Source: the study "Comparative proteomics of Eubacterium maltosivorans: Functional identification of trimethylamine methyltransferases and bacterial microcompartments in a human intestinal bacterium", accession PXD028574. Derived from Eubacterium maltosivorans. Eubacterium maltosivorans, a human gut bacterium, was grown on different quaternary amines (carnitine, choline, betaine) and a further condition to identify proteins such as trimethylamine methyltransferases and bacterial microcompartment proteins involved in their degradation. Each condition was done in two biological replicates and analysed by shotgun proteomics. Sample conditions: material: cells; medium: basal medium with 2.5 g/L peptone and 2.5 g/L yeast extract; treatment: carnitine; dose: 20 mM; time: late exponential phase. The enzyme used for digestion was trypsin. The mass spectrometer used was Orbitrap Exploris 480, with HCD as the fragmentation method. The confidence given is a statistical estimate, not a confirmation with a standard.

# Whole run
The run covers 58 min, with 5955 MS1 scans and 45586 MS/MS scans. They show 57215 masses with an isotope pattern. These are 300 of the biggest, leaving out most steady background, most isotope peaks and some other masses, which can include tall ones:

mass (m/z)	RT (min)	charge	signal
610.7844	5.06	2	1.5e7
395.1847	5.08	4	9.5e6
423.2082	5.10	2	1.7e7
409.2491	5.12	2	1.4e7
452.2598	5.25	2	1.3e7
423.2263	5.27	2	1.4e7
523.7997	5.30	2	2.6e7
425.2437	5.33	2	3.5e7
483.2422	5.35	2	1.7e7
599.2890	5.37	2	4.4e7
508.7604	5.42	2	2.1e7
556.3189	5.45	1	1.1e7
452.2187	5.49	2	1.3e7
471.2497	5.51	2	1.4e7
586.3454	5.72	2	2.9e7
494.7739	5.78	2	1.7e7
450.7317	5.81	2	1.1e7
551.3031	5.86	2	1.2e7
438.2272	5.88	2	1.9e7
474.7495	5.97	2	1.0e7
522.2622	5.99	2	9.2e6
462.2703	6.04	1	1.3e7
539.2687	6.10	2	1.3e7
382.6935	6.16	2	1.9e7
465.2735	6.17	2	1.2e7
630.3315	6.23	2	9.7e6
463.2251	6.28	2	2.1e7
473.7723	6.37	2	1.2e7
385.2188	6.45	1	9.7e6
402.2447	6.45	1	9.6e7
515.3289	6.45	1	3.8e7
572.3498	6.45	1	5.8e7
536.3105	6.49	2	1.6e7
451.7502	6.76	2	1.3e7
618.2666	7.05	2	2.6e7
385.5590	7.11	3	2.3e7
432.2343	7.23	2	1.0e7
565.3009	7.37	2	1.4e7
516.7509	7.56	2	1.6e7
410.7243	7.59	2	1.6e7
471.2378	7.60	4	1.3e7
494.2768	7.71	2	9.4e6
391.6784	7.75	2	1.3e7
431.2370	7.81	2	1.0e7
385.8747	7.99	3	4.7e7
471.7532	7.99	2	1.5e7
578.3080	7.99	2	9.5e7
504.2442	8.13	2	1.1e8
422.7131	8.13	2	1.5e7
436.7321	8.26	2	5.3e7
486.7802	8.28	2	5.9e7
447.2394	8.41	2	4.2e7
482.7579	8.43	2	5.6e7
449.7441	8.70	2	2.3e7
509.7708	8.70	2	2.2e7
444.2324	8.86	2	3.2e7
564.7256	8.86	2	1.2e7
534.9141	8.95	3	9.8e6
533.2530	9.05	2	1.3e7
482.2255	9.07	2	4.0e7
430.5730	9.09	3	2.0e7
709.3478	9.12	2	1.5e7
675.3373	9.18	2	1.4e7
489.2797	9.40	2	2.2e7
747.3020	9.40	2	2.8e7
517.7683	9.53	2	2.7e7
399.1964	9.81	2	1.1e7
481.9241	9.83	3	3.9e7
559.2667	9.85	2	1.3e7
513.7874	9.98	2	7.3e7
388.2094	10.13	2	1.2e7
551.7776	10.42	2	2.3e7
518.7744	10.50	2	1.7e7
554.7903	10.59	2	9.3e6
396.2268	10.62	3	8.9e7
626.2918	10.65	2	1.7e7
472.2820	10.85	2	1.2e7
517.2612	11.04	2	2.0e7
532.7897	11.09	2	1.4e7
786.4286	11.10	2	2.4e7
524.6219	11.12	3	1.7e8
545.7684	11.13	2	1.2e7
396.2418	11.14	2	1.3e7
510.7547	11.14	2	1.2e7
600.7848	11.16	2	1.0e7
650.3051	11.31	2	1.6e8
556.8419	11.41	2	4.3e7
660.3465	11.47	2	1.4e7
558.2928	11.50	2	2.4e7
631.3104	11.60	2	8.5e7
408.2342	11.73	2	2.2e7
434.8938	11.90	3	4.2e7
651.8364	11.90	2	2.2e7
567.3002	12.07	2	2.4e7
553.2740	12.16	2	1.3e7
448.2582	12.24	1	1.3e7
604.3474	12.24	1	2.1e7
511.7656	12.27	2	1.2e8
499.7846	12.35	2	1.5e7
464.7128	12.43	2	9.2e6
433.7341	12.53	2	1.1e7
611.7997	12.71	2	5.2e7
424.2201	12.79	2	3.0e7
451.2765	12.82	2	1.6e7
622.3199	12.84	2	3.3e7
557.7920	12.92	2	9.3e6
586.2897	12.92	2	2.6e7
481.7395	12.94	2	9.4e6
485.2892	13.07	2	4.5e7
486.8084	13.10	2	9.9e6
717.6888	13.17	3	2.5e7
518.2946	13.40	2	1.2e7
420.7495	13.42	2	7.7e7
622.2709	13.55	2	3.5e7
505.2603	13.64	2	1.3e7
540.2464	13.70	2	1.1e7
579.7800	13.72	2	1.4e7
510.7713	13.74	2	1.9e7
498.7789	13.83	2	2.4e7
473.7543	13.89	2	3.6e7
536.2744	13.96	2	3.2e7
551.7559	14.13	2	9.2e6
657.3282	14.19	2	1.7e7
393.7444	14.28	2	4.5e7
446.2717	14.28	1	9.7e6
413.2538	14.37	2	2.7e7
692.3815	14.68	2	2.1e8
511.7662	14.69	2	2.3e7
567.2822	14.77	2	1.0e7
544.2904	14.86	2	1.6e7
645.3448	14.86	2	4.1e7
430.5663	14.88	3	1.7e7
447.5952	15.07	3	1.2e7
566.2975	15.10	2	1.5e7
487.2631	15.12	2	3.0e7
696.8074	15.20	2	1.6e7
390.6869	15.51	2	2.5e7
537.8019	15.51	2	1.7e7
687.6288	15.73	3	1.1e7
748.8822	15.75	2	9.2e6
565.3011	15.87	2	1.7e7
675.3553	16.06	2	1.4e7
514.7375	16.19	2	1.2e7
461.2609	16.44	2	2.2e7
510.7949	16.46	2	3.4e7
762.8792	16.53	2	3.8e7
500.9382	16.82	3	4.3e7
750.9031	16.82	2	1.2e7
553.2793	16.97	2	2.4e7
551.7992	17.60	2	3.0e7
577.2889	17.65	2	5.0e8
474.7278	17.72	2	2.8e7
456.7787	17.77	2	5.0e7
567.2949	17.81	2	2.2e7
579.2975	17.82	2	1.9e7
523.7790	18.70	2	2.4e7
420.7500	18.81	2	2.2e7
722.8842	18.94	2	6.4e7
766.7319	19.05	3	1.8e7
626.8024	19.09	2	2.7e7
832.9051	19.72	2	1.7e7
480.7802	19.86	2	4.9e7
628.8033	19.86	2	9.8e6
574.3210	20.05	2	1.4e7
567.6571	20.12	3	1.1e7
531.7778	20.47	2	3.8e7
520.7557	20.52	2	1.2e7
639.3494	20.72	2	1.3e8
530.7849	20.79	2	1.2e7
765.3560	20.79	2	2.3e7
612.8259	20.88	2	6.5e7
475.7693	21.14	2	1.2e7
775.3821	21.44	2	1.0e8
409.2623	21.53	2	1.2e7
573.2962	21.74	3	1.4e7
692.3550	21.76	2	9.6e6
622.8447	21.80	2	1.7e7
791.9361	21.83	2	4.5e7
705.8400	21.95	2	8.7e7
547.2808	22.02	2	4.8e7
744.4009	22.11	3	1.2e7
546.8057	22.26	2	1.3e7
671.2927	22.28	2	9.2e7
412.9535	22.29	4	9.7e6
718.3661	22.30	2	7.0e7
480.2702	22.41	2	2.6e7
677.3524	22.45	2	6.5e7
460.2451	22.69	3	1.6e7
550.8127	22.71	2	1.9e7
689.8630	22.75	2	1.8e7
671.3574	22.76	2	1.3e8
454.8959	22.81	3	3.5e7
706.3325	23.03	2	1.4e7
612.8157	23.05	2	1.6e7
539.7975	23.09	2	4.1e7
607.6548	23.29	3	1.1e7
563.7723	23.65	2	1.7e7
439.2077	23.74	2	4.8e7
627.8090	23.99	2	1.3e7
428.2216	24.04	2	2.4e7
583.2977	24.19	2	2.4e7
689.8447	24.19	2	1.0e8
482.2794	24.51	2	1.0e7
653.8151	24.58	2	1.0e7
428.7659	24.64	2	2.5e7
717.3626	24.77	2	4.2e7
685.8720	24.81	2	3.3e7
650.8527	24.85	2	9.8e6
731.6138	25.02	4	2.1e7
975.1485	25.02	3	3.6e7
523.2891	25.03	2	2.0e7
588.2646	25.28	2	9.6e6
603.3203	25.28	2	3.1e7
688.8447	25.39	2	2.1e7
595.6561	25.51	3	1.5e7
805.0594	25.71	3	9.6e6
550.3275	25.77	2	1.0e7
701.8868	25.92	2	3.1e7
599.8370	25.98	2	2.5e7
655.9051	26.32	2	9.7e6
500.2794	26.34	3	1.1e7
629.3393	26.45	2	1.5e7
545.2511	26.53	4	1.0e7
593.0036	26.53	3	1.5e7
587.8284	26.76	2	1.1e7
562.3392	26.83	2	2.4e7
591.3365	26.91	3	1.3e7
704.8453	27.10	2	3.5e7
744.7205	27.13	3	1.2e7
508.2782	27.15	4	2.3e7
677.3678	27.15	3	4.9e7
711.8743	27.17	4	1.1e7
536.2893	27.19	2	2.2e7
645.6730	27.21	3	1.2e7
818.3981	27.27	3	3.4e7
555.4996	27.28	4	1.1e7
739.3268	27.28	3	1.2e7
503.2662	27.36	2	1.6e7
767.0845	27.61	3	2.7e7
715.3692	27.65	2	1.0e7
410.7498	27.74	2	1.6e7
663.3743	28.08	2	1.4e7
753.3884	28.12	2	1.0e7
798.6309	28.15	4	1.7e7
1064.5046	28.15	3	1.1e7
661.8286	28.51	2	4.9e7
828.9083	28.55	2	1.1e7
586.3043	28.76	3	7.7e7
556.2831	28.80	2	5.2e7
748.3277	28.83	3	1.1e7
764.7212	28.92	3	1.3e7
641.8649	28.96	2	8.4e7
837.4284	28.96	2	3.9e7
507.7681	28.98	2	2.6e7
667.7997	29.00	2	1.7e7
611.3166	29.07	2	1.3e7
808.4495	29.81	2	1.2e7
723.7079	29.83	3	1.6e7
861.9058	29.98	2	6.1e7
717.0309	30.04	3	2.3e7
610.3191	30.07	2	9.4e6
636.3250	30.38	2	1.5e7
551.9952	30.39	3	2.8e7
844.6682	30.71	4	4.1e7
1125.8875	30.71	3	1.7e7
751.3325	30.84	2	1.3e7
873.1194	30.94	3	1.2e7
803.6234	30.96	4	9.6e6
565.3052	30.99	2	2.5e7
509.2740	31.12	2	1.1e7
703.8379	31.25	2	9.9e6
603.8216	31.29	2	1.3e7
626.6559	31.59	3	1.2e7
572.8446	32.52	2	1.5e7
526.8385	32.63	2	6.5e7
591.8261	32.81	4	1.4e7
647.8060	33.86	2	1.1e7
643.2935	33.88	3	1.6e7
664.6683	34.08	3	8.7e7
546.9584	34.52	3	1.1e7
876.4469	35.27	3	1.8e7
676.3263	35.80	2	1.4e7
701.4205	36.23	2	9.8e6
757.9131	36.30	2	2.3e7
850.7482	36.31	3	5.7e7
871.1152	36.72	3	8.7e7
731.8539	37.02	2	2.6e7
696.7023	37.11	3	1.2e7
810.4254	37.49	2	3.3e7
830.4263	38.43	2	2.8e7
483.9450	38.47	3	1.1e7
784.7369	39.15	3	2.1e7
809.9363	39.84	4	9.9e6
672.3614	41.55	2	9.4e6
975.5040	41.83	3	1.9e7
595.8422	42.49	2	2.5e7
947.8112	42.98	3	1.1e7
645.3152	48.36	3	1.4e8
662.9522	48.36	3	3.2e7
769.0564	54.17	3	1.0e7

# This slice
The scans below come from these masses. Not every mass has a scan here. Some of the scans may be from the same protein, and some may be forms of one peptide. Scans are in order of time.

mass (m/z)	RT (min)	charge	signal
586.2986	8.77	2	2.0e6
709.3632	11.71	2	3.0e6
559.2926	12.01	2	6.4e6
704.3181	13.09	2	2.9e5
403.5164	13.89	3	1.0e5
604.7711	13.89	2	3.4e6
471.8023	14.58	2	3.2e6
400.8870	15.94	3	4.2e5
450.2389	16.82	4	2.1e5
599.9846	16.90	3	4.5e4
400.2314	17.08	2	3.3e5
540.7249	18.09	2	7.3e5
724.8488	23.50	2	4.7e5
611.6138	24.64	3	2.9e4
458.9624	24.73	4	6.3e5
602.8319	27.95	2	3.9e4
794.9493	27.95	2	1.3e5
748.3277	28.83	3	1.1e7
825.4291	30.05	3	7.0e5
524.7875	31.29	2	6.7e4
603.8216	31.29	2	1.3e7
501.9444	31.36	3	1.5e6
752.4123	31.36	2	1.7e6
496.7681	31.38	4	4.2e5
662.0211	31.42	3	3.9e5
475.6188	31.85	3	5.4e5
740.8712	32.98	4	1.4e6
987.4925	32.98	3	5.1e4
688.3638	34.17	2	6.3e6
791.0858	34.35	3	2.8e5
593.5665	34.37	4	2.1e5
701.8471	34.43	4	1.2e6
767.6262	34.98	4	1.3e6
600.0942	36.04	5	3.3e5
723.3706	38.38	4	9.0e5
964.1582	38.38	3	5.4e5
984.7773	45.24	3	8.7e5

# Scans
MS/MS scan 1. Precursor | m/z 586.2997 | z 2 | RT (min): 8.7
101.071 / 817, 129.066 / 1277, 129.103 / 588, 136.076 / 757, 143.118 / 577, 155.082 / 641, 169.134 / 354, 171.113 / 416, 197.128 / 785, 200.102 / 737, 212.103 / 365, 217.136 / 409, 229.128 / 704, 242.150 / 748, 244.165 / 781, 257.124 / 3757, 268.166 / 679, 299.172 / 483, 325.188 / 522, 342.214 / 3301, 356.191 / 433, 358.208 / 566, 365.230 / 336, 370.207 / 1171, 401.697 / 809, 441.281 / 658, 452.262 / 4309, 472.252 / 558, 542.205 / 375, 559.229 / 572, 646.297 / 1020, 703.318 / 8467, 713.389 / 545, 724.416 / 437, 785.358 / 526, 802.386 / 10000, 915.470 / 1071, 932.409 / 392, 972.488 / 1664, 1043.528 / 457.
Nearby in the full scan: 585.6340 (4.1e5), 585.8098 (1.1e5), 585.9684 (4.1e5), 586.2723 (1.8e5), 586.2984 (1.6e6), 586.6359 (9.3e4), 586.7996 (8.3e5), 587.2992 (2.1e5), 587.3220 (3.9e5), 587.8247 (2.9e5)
Likeliest peptide: GAAGIVGC[Propionamide]NNPK 0.90
Source protein: Carbon monoxide dehydrogenase (cooS, A0A4P9CC47)
Annotated peaks: y7 (802.386), y6 (703.318), b4 (257.124), a5 (342.214), y9 (972.488), b2 (129.066), b5 (370.207), y8 (915.470), y5 (646.297), a2 (101.071), y7++ (401.697), y2 (244.165), internal AGI (242.150), b3 (200.102), a4 (229.128), y1-H2O (129.103), internal GI-CO (143.118), y3 (358.208), y4 (472.252), y7-NH3 (785.358), y10 (1043.528), internal GI (171.113), internal NP (212.103)

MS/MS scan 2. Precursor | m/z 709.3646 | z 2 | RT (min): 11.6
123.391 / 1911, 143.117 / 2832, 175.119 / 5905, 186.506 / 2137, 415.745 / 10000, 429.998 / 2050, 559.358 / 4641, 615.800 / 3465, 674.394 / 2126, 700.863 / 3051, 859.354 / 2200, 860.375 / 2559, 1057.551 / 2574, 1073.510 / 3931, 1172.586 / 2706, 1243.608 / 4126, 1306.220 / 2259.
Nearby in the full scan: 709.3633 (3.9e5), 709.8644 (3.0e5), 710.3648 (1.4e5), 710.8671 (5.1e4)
Likeliest peptide: GIC[Propionamide]GADRDTIVAR 0.70; other 0.30
Source protein: Carbon monoxide dehydrogenase (cooS, A0A4P9CC47), if the peptide is right
Annotated peaks: y7++ (415.745), y1 (175.119), y5 (559.358), b12 (1243.608), b10 (1073.510), y11-NH3++ (615.800), precursor-NH3++ (700.863), a2 (143.117), b11 (1172.586), y6 (674.394)

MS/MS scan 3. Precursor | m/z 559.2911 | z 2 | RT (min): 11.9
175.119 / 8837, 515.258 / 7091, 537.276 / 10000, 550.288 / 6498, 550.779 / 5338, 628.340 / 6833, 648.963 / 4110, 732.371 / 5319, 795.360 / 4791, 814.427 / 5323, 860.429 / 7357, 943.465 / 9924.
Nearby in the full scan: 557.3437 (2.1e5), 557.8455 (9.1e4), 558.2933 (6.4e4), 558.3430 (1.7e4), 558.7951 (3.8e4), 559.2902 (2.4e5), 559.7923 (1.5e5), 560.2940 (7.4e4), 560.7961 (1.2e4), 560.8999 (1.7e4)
Likeliest peptide: TRQEIWER 0.99
Source protein: Carbon monoxide dehydrogenase (cooS, A0A4P9CC47)
Annotated peaks: b7 (943.465), y1 (175.119), y6 (860.429), b4 (515.258), b5 (628.340), precursor-H2O++ (550.288), precursor-NH3++ (550.779), b6 (814.427), y5 (732.371)

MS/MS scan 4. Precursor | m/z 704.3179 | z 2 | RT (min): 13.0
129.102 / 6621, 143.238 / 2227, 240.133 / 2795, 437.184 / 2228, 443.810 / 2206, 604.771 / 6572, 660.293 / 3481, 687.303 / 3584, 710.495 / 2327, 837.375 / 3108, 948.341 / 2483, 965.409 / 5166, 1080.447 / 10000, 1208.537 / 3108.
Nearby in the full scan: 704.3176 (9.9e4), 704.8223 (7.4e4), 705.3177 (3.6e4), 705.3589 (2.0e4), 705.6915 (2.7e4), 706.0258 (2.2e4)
Likeliest peptide: AQKDGAETMWDR 0.90
Source protein: Carbon monoxide dehydrogenase (cooS, A0A4P9CC47)
Annotated peaks: y9 (1080.447), y10++ (604.771), y8 (965.409), y11-NH3++ (660.293), y10 (1208.537)

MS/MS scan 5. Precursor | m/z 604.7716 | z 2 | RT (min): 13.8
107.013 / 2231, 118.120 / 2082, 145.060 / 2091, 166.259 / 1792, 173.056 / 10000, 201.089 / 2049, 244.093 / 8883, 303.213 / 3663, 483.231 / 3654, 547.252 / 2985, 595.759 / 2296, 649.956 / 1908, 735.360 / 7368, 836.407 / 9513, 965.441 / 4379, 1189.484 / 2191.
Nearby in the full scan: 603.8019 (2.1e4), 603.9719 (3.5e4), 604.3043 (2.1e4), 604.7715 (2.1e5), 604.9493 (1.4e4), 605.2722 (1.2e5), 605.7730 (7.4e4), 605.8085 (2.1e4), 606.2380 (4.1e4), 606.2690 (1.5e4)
Likeliest peptide: DGAETMWDRK 0.99
Source protein: Carbon monoxide dehydrogenase (cooS, A0A4P9CC47)
Annotated peaks: b2 (173.056), y6 (836.407), b3 (244.093), y5 (735.360), y7 (965.441), y2 (303.213), y7++ (483.231), y9++ (547.252), precursor-H2O++ (595.759), a2 (145.060)

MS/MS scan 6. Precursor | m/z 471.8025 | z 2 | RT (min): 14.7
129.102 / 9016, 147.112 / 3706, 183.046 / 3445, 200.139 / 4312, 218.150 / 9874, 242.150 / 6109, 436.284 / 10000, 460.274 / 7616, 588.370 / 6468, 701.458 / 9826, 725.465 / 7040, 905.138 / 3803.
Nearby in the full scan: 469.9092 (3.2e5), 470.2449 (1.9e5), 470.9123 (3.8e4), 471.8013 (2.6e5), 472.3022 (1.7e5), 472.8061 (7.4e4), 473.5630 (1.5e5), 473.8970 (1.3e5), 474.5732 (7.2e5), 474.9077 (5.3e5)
Likeliest peptide: AGLLKLEAK 0.99
Source protein: Carbon monoxide dehydrogenase (cooS, A0A4P9CC47)
Annotated peaks: y8++ (436.284), y2 (218.150), y6 (701.458), y1-H2O (129.102), y4 (460.274), b7 (725.465), y5 (588.370), b3 (242.150), y2-H2O (200.139), y1 (147.112)

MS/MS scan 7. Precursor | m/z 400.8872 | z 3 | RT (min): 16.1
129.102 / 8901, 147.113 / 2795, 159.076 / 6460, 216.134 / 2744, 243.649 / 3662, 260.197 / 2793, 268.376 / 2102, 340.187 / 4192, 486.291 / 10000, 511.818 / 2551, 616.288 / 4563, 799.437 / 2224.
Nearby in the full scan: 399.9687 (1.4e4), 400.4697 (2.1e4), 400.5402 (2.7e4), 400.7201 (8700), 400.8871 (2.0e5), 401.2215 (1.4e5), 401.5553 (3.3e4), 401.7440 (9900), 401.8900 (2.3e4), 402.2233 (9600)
Likeliest peptide: DASKVDVPELK 0.90
Source protein: Carbon monoxide dehydrogenase (cooS, A0A4P9CC47)
Annotated peaks: y4 (486.291), y1-H2O (129.102), a2 (159.076), b6 (616.288), internal PEL (340.187), y4++ (243.649), y1 (147.113), y2 (260.197), internal SK (216.134)

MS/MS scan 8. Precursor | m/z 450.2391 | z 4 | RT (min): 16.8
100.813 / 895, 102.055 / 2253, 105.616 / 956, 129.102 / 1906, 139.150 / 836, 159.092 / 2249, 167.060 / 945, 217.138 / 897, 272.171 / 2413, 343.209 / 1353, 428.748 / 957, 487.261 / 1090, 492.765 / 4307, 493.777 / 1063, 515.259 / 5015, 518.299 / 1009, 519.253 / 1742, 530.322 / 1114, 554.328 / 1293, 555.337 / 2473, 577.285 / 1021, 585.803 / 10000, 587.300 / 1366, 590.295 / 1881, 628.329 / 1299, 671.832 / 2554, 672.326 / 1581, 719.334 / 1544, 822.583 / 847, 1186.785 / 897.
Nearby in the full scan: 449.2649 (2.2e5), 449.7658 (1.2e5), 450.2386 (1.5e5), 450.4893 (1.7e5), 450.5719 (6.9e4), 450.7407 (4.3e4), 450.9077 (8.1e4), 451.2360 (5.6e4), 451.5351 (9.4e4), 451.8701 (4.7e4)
Likeliest peptide: TRQEIWERENIAPR 0.90
Source protein: Carbon monoxide dehydrogenase (cooS, A0A4P9CC47)
Annotated peaks: y9++ (585.803), b4 (515.259), y8++ (492.765), b10++ (671.832), y2 (272.171), imm. E (102.055), imm. W (159.092), y3 (343.209), a4 (487.261), y9-NH3++ (577.285)

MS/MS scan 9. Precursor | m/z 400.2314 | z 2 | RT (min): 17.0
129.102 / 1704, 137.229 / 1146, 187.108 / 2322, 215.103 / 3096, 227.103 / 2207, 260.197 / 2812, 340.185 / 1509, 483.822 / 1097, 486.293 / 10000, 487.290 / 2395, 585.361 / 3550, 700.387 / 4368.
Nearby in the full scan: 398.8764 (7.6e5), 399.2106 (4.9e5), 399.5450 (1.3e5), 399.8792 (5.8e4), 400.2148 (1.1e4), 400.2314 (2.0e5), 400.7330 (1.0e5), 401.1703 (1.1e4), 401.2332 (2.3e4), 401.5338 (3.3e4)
Compared with scan 7, the neutral mass is about 401.19 Da lighter. Shared peaks include scan 7's y2 and y4. Shifted by that mass: scan 7's b6 to 215.103 (b2 here).
Likeliest peptide: VDVPELK 0.99
Source protein: Carbon monoxide dehydrogenase (cooS, A0A4P9CC47)
Annotated peaks: y4 (486.293), y6 (700.387), y5 (585.361), b2 (215.103), y2 (260.197), a2 (187.108), internal PE (227.103), y1-H2O (129.102), internal PEL (340.185)

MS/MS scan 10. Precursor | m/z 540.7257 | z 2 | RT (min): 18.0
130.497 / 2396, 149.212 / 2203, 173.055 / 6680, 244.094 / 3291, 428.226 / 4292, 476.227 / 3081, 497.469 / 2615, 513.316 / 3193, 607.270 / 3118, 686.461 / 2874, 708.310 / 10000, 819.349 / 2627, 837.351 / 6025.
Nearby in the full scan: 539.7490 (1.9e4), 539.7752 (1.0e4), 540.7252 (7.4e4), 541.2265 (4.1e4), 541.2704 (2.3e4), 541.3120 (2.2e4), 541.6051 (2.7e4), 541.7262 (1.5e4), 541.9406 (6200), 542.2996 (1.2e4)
Compared with scan 5, the neutral mass is about 128.09 Da lighter. Shared peaks include that scan's b2 and b3. Moved by the same mass: scan 5's y5 to 607.270 (y4 here), y6 to 708.310 (y5 here), y7 to 837.351 (y6 here).
Likeliest peptide: DGAETMWDR 0.99
Source protein: Carbon monoxide dehydrogenase (cooS, A0A4P9CC47)
Annotated peaks: y5 (708.310), b2 (173.055), y6 (837.351), b3 (244.094), y4 (607.270), y3 (476.227), y6-H2O (819.349)

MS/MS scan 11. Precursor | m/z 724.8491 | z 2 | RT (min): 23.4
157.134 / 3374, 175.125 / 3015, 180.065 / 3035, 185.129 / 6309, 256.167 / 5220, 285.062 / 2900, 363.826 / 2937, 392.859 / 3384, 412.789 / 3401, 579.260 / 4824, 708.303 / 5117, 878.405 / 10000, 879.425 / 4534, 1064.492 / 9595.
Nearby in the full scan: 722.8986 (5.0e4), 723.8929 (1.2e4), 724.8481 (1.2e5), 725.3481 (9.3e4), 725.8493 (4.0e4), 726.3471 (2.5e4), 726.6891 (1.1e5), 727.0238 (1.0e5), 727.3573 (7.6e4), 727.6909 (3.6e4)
Likeliest peptide: IAAEWGLEDTDTK 0.99
Source protein: Carbon monoxide dehydrogenase (cooS, A0A4P9CC47)
Annotated peaks: y8 (878.405), y9 (1064.492), b2 (185.129), b3 (256.167), y6 (708.303), y5 (579.260), a2 (157.134)

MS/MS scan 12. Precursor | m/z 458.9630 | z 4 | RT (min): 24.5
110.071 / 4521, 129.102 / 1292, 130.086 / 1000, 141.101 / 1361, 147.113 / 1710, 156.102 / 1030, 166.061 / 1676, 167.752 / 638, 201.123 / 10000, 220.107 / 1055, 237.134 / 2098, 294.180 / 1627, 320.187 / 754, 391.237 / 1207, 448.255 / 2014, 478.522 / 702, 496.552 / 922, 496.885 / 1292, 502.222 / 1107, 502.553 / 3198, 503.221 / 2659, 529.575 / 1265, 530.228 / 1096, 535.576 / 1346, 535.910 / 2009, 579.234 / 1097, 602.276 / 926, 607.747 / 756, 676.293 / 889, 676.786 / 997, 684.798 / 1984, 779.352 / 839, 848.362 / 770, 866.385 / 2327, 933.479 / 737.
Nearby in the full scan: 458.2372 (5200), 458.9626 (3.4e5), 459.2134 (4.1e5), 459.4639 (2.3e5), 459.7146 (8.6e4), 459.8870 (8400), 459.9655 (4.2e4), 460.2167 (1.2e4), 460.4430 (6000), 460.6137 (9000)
Likeliest peptide: DIVHAMYHSSEDGPFK 0.99
Source protein: Carbon monoxide dehydrogenase (cooS, A0A4P9CC47)
Annotated peaks: a2 (201.123), imm. H (110.071), y13+++ (502.553), y8 (866.385), internal VH (237.134), y4 (448.255), y14+++ M+1 (535.910), y12++ (684.798), y1 (147.113), y2 (294.180), y14+++ (535.576), y1-H2O (129.102), y3 (391.237), y9++ (502.222), y1-NH3 (130.086), y12-NH3++ (676.293), y7 (779.352), y8-H2O (848.362)

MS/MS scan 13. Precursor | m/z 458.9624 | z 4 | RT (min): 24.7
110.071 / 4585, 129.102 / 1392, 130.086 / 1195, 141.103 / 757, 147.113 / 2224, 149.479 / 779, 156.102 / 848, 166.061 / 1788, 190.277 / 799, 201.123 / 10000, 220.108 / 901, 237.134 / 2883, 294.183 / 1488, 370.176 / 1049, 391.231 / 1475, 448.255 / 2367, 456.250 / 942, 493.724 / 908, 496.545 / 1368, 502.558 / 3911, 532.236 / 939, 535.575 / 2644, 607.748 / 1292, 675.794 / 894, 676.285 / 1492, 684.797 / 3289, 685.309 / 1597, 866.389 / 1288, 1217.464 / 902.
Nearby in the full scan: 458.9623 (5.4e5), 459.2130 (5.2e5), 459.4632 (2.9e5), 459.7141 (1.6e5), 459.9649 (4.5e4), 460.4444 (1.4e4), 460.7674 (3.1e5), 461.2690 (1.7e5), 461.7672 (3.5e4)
Same precursor as scan 12 and at about the same time. The peaks in common include that scan's y1, y2, y3, y4, y8, y12++, y13+++ and y14+++.
Likeliest peptide: DIVHAMYHSSEDGPFK 0.99
Source protein: Carbon monoxide dehydrogenase (cooS, A0A4P9CC47)
Annotated peaks: a2 (201.123), imm. H (110.071), y13+++ (502.558), y12++ (684.797), internal VH (237.134), y14+++ (535.575), y4 (448.255), y1 (147.113), y12-NH3++ (676.285), y2 (294.183), y3 (391.231), y1-H2O (129.102), y8 (866.389), y1-NH3 (130.086), y12-H2O++ (675.794)

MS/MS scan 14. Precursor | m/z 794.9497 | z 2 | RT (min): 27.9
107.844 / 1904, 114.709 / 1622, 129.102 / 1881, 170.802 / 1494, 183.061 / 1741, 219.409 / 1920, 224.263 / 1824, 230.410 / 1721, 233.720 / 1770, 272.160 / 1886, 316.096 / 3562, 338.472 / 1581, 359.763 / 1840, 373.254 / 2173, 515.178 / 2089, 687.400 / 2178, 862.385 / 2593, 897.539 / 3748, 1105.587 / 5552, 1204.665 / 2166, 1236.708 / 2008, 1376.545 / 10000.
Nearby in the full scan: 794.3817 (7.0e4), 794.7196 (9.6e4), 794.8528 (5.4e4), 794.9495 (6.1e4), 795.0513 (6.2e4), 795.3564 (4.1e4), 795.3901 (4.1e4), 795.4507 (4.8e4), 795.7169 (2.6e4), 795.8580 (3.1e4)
Likeliest peptide: GITLVSASTLDKDLR 0.60; other 0.40
Source protein: Large ribosomal subunit protein uL18 (rplR, A0A4P9C8C1), if the peptide is right
Annotated peaks: y10 (1105.587), y11 (1204.665), b3 (272.160)

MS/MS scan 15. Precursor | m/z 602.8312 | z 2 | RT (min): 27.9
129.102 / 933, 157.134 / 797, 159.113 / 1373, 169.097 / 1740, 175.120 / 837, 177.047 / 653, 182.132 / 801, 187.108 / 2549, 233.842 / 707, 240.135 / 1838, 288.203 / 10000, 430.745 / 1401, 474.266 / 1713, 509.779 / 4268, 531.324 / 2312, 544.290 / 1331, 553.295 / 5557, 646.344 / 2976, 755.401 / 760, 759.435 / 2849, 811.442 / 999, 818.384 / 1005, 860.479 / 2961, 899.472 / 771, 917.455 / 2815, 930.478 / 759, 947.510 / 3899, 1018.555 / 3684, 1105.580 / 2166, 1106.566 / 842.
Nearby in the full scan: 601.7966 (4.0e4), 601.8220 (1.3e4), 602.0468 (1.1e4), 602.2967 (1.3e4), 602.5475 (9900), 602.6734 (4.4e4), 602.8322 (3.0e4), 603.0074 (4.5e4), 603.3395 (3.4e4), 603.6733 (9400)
Likeliest peptide: VSASTLDKDLR 0.99
Source protein: Large ribosomal subunit protein uL18 (rplR, A0A4P9C8C1)
Annotated peaks: y2 (288.203), y10++ (553.295), y9++ (509.779), y8 (947.510), y9 (1018.555), y5 (646.344), y7 (860.479), y6 (759.435), b9 (917.455), b2 (187.108), y4 (531.324), y10 (1105.580), b3-H2O (240.135), b2-H2O (169.097), y8++ (474.266), y7++ (430.745), a2 (159.113), y10-H2O++ (544.290), y1 (175.120), y8-NH3 (930.478)

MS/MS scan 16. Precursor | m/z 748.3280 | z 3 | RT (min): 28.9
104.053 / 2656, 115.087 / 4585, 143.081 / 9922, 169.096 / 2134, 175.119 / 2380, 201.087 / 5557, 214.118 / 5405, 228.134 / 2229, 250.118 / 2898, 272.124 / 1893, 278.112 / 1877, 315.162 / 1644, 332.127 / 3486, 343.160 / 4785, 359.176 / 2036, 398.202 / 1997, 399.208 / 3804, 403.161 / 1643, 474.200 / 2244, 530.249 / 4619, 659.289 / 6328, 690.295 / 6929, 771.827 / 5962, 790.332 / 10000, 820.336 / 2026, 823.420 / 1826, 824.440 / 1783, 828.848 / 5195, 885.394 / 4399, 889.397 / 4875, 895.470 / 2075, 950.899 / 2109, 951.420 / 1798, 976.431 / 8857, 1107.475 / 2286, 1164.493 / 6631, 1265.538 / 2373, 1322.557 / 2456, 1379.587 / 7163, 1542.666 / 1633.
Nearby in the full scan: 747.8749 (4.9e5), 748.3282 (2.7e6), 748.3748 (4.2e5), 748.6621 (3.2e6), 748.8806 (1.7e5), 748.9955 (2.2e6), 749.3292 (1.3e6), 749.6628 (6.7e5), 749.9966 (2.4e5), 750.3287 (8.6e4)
Likeliest peptide: AAAEMLNYGGTGMSVMEMSHR 0.99
Source protein: Phosphoserine aminotransferase (serC, A0A4P9CB50)
Annotated peaks: y6 (790.332), b2 (143.081), y8 (976.431), y13 (1379.587), y13++ (690.295), y10 (1164.493), y5 (659.289), y14++ (771.827), internal AE (201.087), b3 (214.118), y15++ (828.848), y7 (889.397), b4 (343.160), y4 (530.249), a2 (115.087), y16++ (885.394), y3 (399.208), internal AEM (332.127), internal NY-CO (250.118), imm. M (104.053), y12 (1322.557), y1 (175.119), y11 (1265.538), y9 (1107.475), b5 (474.200), internal LN (228.134), internal MLN (359.176), y15-NH3++ (820.336), internal AAE (272.124), internal NY (278.112), internal AAEM (403.161)

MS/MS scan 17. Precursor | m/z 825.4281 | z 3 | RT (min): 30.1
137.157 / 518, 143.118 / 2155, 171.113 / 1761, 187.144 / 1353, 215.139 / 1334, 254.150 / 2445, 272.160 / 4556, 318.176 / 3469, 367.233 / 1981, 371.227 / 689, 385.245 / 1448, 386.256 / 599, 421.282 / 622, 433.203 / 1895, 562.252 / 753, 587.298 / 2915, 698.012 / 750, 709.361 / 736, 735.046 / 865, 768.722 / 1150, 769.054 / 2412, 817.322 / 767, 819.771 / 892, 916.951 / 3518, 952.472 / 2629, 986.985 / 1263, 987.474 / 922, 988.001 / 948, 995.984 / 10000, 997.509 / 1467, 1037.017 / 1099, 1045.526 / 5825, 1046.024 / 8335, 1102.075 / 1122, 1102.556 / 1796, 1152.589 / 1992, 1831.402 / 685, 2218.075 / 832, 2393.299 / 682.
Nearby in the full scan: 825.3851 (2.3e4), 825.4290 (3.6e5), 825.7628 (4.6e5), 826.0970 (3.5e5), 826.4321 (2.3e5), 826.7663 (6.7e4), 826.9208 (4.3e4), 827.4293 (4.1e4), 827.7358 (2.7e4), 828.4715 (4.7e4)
Likeliest peptide: GITLVSASTLDKDLRDQVEN[Deamidated]GGGK 0.90
Source protein: Large ribosomal subunit protein uL18 (rplR, A0A4P9C8C1)
Annotated peaks: y19++ (995.984), y20++ M+1 (1046.024), y20++ (1045.526), b3 (272.160), y17++ (916.951), y4 (318.176), y11++ (587.298), y18++ (952.472), b3-H2O (254.150), a2 (143.118), y22++ (1152.589), b4-H2O (367.233), y5 (433.203), b2 (171.113), b4 (385.245), internal IT-CO (187.144), internal IT (215.139), y19-H2O++ (986.985), y21++ (1102.075), y20-NH3++ (1037.017), y19-NH3++ (987.474), y21+++ (735.046), y6 (562.252), internal LVSA (371.227)

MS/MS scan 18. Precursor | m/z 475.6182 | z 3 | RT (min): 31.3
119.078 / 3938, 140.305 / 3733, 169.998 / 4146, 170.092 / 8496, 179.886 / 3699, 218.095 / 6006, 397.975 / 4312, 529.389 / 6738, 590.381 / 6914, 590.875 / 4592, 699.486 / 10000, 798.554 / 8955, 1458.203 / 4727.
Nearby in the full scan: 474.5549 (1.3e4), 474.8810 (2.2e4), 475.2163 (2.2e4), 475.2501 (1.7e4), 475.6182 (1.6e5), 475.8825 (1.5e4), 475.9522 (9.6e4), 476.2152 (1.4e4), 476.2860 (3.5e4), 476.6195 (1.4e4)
Likeliest peptide: NMGPAGVVAVIIRK 0.90
Source protein: Phosphoserine aminotransferase (serC, A0A4P9CB50)
Annotated peaks: y6 (699.486), y7 (798.554), y12++ (590.381), y4 (529.389), a2 (218.095)

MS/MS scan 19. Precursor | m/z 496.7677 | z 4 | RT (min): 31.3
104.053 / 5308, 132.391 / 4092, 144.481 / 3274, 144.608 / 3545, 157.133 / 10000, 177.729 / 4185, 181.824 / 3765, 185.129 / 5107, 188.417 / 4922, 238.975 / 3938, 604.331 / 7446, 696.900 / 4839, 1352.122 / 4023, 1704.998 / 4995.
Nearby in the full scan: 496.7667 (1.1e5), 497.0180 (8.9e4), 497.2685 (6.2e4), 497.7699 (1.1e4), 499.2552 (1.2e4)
Likeliest peptide: ALMEFGKPFGTQNFLKR 0.60; other 0.40
Source protein: Carbon monoxide dehydrogenase (cooS, A0A4P9CC47), if the peptide is right
Annotated peaks: a2 (157.133), y10++ (604.331), imm. M (104.053), b2 (185.129), y12++ (696.900)

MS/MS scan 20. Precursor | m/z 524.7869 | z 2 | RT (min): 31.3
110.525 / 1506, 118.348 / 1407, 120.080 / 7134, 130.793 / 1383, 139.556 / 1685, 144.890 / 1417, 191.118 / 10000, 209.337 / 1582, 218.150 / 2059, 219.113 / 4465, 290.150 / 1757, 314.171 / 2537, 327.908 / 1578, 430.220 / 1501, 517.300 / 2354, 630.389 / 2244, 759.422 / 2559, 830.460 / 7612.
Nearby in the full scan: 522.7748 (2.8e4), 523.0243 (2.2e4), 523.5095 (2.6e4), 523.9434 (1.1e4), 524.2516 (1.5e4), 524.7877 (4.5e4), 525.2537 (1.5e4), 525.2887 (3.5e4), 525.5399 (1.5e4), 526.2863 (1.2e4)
Likeliest peptide: AFAEILADAK 0.99
Source protein: Phosphoserine aminotransferase (serC, A0A4P9CB50)
Annotated peaks: a2 (191.118), y8 (830.460), imm. F (120.080), b2 (219.113), y7 (759.422), internal AEI (314.171), y5 (517.300), y6 (630.389), y2 (218.150), b3 (290.150)

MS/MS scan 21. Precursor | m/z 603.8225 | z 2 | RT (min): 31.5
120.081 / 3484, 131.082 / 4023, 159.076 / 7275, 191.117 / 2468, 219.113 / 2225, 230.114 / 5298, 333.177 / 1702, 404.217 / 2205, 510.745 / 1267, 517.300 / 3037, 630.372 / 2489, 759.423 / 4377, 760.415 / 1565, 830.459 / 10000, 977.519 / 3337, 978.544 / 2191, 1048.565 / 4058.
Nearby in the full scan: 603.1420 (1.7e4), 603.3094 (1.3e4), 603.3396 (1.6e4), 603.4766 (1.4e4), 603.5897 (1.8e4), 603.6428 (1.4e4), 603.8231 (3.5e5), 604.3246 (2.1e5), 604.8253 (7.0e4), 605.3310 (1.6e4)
Compared with scan 20, the neutral mass is about 158.07 Da heavier. The two peak together, so the shorter may have broken off the longer in the ion source. The peaks in common include scan 20's y5, y7 and y8.
Likeliest peptide: SAAFAEILADAK 0.99
Source protein: Phosphoserine aminotransferase (serC, A0A4P9CB50)
Annotated peaks: y8 (830.459), b2 (159.076), b3 (230.114), y7 (759.423), y10 (1048.565), a2 (131.082), imm. F (120.081), y9 (977.519), y5 (517.300), y6 (630.372), internal AF-CO (191.117), internal AF (219.113), y4 (404.217), y3 (333.177)

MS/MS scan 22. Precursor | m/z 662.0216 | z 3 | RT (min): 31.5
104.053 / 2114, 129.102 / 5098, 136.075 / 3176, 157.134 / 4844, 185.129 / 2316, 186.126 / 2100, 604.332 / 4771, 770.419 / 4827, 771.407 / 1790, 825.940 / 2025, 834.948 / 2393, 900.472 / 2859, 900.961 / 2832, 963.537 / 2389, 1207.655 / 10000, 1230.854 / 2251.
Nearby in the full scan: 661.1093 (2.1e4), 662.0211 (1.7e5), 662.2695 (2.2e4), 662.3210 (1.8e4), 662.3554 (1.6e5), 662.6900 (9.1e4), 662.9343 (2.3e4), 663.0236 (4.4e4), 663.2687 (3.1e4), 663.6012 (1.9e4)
Likeliest peptide: ALMEFGKPFGTQNFLKR 0.90
Source protein: Carbon monoxide dehydrogenase (cooS, A0A4P9CC47)
Annotated peaks: y10 (1207.655), a2 (157.134), y13++ (770.419), y10++ (604.332), y15++ (900.472), y14++ (834.948), y8 (963.537), b2 (185.129), imm. M (104.053), internal GK (186.126), y14-H2O++ (825.940)

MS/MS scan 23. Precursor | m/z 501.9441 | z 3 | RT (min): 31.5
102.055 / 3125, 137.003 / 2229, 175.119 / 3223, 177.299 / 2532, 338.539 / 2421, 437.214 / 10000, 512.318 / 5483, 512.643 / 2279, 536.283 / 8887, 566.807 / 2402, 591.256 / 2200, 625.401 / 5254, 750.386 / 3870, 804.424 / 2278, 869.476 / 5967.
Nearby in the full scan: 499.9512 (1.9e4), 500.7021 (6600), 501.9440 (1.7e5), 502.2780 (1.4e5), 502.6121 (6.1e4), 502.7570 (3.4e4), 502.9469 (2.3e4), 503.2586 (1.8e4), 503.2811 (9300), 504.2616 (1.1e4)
Likeliest peptide: KALAAGIEDVVFDR 0.99
Source protein: Large ribosomal subunit protein uL18 (rplR, A0A4P9C8C1)
Annotated peaks: y3 (437.214), y4 (536.283), b9 (869.476), b6 (512.318), b7 (625.401), y6 (750.386), y1 (175.119), imm. E (102.055)

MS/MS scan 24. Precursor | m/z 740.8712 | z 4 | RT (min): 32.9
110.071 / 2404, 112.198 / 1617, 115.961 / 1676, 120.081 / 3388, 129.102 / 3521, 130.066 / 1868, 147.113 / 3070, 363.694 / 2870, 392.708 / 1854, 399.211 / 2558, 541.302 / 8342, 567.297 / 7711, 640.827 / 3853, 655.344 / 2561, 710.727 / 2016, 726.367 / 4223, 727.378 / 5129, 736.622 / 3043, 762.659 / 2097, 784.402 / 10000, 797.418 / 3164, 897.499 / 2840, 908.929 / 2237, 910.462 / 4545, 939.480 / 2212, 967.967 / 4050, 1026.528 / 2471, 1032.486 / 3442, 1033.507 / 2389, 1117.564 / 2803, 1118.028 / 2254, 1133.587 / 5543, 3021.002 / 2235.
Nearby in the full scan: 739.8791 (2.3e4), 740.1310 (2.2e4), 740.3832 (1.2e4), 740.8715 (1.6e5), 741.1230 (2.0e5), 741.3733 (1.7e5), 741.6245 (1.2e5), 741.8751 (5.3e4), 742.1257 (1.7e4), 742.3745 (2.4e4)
Likeliest peptide: RIAAEWGLEDTDTKETYALAHELAEK 0.90
Source protein: Carbon monoxide dehydrogenase (cooS, A0A4P9CC47)
Annotated peaks: b7 (784.402), b5 (541.302), b6 (727.378), y16++ (910.462), y6 (726.367), y17++ (967.967), y1-H2O (129.102), y18++ (1032.486), y7 (797.418), y1 (147.113), precursor-NH3++++ (736.622), y6++ (363.694), b8 (897.499), y20++ (1117.564), y7++ (399.211), b9 (1026.528), imm. H (110.071), b20++ (1118.028), b16++ (908.929), y2-NH3++ (130.066), b7++ (392.708)

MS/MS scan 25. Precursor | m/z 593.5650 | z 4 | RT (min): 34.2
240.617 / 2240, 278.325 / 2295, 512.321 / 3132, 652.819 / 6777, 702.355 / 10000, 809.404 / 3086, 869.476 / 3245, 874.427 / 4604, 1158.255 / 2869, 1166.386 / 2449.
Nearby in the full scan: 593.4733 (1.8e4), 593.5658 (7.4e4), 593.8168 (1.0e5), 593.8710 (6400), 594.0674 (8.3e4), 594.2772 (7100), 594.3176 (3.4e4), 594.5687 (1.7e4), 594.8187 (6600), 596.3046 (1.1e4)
Likeliest peptide: KALAAGIEDVVFDRGGYIYTGR 0.60; other 0.40
Source protein: Large ribosomal subunit protein uL18 (rplR, A0A4P9C8C1), if the peptide is right
Annotated peaks: y12++ (702.355), y11++ (652.819), b9 (869.476), b6 (512.321), y14++ (809.404)

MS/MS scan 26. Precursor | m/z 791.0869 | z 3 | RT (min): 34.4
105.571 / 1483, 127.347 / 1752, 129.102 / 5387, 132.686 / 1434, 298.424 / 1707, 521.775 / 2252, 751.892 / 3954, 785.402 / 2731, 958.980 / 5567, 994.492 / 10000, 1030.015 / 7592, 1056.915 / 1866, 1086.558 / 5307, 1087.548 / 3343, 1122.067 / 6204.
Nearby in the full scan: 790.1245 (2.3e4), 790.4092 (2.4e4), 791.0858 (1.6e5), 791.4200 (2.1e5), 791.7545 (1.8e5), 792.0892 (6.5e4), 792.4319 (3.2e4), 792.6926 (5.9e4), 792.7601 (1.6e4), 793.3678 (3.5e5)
Likeliest peptide: KALAAGIEDVVFDRGGYIYTGR 0.90
Source protein: Large ribosomal subunit protein uL18 (rplR, A0A4P9C8C1)
Annotated peaks: y18++ (994.492), y19++ (1030.015), y21++ (1122.067), y17++ (958.980), y20++ (1086.558), y13++ (751.892), y9++ (521.775)

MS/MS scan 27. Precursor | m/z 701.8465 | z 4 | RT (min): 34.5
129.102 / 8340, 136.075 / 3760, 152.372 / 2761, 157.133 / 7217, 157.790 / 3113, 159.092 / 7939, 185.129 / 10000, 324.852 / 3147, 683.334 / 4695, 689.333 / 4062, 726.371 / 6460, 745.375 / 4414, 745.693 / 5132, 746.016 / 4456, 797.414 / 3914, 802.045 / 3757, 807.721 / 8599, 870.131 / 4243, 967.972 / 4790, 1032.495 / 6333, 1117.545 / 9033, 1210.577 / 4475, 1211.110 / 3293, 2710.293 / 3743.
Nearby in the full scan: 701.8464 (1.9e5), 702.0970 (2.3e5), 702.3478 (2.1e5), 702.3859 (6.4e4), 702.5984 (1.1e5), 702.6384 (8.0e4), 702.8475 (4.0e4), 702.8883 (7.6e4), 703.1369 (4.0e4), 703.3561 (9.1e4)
Relative to scan 24, the neutral mass is about 156.10 Da lighter. The peaks in common include scan 24's y6, y7, y17++, y18++ and y20++.
Likeliest peptide: IAAEWGLEDTDTKETYALAHELAEK 0.90
Source protein: Carbon monoxide dehydrogenase (cooS, A0A4P9CC47)
Annotated peaks: b2 (185.129), y20++ (1117.545), y1-H2O (129.102), imm. W (159.092), a2 (157.133), y6 (726.371), y18++ (1032.495), y17++ (967.972), y21++ (1210.577), y20+++ (745.375), y7 (797.414), imm. Y (136.075)

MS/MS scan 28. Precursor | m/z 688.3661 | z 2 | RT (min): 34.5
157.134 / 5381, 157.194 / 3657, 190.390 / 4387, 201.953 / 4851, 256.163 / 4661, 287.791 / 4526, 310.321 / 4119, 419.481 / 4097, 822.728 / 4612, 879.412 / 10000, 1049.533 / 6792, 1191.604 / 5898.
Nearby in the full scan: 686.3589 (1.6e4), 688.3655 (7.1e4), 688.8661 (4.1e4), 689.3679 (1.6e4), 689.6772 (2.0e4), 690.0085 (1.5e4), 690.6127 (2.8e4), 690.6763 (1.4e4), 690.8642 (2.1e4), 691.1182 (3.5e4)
Likeliest peptide: ALAAGIEDVVFDR 0.90
Source protein: Large ribosomal subunit protein uL18 (rplR, A0A4P9C8C1)
Annotated peaks: y7 (879.412), y9 (1049.533), y11 (1191.604), a2 (157.134), b3 (256.163)

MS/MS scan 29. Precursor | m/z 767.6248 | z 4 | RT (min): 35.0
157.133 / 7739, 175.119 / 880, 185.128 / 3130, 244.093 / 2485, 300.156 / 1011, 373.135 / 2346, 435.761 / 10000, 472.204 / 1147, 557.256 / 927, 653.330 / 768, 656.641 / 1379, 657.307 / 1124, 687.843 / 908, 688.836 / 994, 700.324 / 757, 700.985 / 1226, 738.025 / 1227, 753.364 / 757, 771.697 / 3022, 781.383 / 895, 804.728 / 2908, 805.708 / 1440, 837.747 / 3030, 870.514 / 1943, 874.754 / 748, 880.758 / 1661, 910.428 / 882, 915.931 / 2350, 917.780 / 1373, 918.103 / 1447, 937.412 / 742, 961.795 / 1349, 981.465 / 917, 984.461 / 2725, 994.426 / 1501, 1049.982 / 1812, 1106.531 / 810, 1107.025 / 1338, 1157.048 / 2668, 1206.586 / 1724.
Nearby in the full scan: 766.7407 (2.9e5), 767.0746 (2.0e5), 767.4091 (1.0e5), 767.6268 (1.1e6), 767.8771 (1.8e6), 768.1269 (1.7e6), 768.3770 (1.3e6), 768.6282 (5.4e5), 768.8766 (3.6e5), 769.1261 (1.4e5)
Likeliest peptide: AIDQEVVTLMHSTHMGC[Propionamide]ASDPESILRR 0.70; other 0.30
Source protein: Carbon monoxide dehydrogenase (cooS, A0A4P9CC47), if the peptide is right
Annotated peaks: y7++ (435.761), a2 (157.133), b2 (185.128), y22+++ (837.747), y20+++ (771.697), y21+++ (804.728), y17++ (984.461), y20++ (1157.048), internal DQ (244.093), y16++ (915.931), internal DQE (373.135), y7 (870.514), y18++ (1049.982), y21++ (1206.586), y23+++ (880.758), y17+++ (656.641), y25+++ (961.795), y19++ M+1 (1107.025), y19+++ (738.025), internal DQEV (472.204), b3 (300.156), b5 (557.256), y12++ (687.843), y1 (175.119), y19++ (1106.531), y13++ (753.364), y18+++ (700.324)

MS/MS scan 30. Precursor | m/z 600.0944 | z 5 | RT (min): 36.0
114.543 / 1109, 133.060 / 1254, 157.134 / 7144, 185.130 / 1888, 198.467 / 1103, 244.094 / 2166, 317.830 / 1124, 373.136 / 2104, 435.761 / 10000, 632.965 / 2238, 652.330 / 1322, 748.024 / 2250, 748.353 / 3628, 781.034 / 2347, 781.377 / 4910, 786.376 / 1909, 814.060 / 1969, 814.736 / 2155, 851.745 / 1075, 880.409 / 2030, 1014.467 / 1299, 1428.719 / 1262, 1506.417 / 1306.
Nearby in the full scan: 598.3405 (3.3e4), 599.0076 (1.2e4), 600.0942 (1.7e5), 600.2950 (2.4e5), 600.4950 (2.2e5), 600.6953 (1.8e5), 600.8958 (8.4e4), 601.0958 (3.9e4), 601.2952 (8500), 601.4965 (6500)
Likeliest peptide: AIDQEVVTLMHSTHMGCASDPESILRR 0.90
Source protein: Carbon monoxide dehydrogenase (cooS, A0A4P9CC47)
Annotated peaks: y7++ (435.761), a2 (157.134), y20+++ M+1 (748.353), y21+++ (781.034), y20+++ (748.024), y17+++ (632.965), internal DQ (244.094), internal DQE (373.136), y16++ (880.409), y22+++ (814.060), y14++ (786.376), b2 (185.130), y12++ (652.330), y18++ (1014.467)

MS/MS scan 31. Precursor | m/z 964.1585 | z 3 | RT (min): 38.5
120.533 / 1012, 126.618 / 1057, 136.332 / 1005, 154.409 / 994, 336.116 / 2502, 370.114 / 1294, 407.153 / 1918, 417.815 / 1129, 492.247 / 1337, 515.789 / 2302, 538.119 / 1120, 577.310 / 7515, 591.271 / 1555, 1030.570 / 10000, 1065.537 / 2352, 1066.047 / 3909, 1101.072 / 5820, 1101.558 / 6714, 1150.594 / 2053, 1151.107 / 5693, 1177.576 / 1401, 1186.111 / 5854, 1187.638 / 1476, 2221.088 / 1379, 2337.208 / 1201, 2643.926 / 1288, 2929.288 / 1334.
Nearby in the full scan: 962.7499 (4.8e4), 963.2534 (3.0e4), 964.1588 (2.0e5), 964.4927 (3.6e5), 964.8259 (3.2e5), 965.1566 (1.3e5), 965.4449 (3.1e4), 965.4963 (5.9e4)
Likeliest peptide: YGDALAVASSADKTFSYIPKLDPASFR 0.90
Source protein: Phosphoserine aminotransferase (serC, A0A4P9CB50)
Annotated peaks: y9 (1030.570), y5 (577.310), y22++ (1186.111), y20++ (1101.072), y19++ M+1 (1066.047), b3 (336.116), y19++ (1065.537), y9++ (515.789), y21++ (1150.594), b4 (407.153), b6 (591.271), y22-NH3++ (1177.576)

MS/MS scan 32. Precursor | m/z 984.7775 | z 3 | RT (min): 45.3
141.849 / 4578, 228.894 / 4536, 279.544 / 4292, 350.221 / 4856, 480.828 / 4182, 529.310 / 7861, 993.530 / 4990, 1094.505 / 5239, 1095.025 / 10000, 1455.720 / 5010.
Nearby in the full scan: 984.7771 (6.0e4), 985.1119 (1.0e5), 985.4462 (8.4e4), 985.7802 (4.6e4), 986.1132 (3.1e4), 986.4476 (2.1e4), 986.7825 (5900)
Likeliest peptide: TSMSDGWGGSMIGTEFSDIMYGIPKER 0.60; other 0.40
Source protein: Carbon monoxide dehydrogenase (cooS, A0A4P9CC47), if the peptide is right
Annotated peaks: y4 (529.310), y20++ (1094.505), y12 (1455.720), y8 (993.530)

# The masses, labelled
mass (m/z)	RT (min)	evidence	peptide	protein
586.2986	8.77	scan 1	GAAGIVGC[Propionamide]NNPK	cooS
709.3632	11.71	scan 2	GIC[Propionamide]GADRDTIVAR (uncertain)	cooS, if the peptide is right
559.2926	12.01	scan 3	TRQEIWER	cooS
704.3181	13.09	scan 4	AQKDGAETMWDR	cooS
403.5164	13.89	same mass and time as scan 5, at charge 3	DGAETMWDRK	cooS
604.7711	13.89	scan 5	DGAETMWDRK	cooS
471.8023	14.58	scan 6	AGLLKLEAK	cooS
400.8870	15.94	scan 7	DASKVDVPELK	cooS
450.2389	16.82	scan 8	TRQEIWERENIAPR	cooS
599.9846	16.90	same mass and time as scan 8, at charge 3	TRQEIWERENIAPR	cooS
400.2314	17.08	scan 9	VDVPELK	cooS
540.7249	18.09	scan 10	DGAETMWDR	cooS
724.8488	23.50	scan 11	IAAEWGLEDTDTK	cooS
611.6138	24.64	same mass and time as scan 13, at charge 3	DIVHAMYHSSEDGPFK	cooS
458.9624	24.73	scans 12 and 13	DIVHAMYHSSEDGPFK	cooS
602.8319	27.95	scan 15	VSASTLDKDLR	rplR
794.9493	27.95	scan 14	GITLVSASTLDKDLR (uncertain)	rplR, if the peptide is right
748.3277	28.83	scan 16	AAAEMLNYGGTGMSVMEMSHR	serC
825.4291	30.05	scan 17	GITLVSASTLDKDLRDQVEN[Deamidated]GGGK	rplR
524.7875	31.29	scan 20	AFAEILADAK	serC
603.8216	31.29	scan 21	SAAFAEILADAK	serC
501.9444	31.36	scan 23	KALAAGIEDVVFDR	rplR
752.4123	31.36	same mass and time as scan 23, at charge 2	KALAAGIEDVVFDR	rplR
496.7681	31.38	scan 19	ALMEFGKPFGTQNFLKR (uncertain)	cooS, if the peptide is right
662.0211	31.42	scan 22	ALMEFGKPFGTQNFLKR	cooS
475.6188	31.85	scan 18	NMGPAGVVAVIIRK	serC
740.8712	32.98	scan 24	RIAAEWGLEDTDTKETYALAHELAEK	cooS
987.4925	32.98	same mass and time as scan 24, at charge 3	RIAAEWGLEDTDTKETYALAHELAEK	cooS
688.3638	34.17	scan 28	ALAAGIEDVVFDR	rplR
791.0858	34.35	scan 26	KALAAGIEDVVFDRGGYIYTGR	rplR
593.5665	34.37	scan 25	KALAAGIEDVVFDRGGYIYTGR (uncertain)	rplR, if the peptide is right
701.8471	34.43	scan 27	IAAEWGLEDTDTKETYALAHELAEK	cooS
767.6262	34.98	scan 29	AIDQEVVTLMHSTHMGC[Propionamide]ASDPESILRR (uncertain)	cooS, if the peptide is right
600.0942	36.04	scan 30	AIDQEVVTLMHSTHMGCASDPESILRR	cooS
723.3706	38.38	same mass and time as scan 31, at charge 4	YGDALAVASSADKTFSYIPKLDPASFR	serC
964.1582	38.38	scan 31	YGDALAVASSADKTFSYIPKLDPASFR	serC
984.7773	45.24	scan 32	TSMSDGWGGSMIGTEFSDIMYGIPKER (uncertain)	cooS, if the peptide is right

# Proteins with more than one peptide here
- Scans 1, 3, 4, 5, 6, 7, 8, 9, 10, 11, 12, 13, 22, 24, 27 and 30: 15 peptides of Carbon monoxide dehydrogenase (cooS, A0A4P9CC47). These scans cover residues 19-31, 99-114, 123-165, 169-209, 391-401, 445-456 and 490-498 of its 631 residues. Scans 2, 19, 29 and 32 may belong here too.
- Scans 15, 17, 23, 26 and 28: 5 peptides of Large ribosomal subunit protein uL18 (rplR, A0A4P9C8C1). These scans cover residues 50-73 and 86-107 of its 122 residues. Scans 14 and 25 may belong here too.
- Scans 16, 18, 20, 21 and 31: 5 peptides of Phosphoserine aminotransferase (serC, A0A4P9CB50). These scans cover residues 22-54, 113-139 and 199-212 of its 362 residues.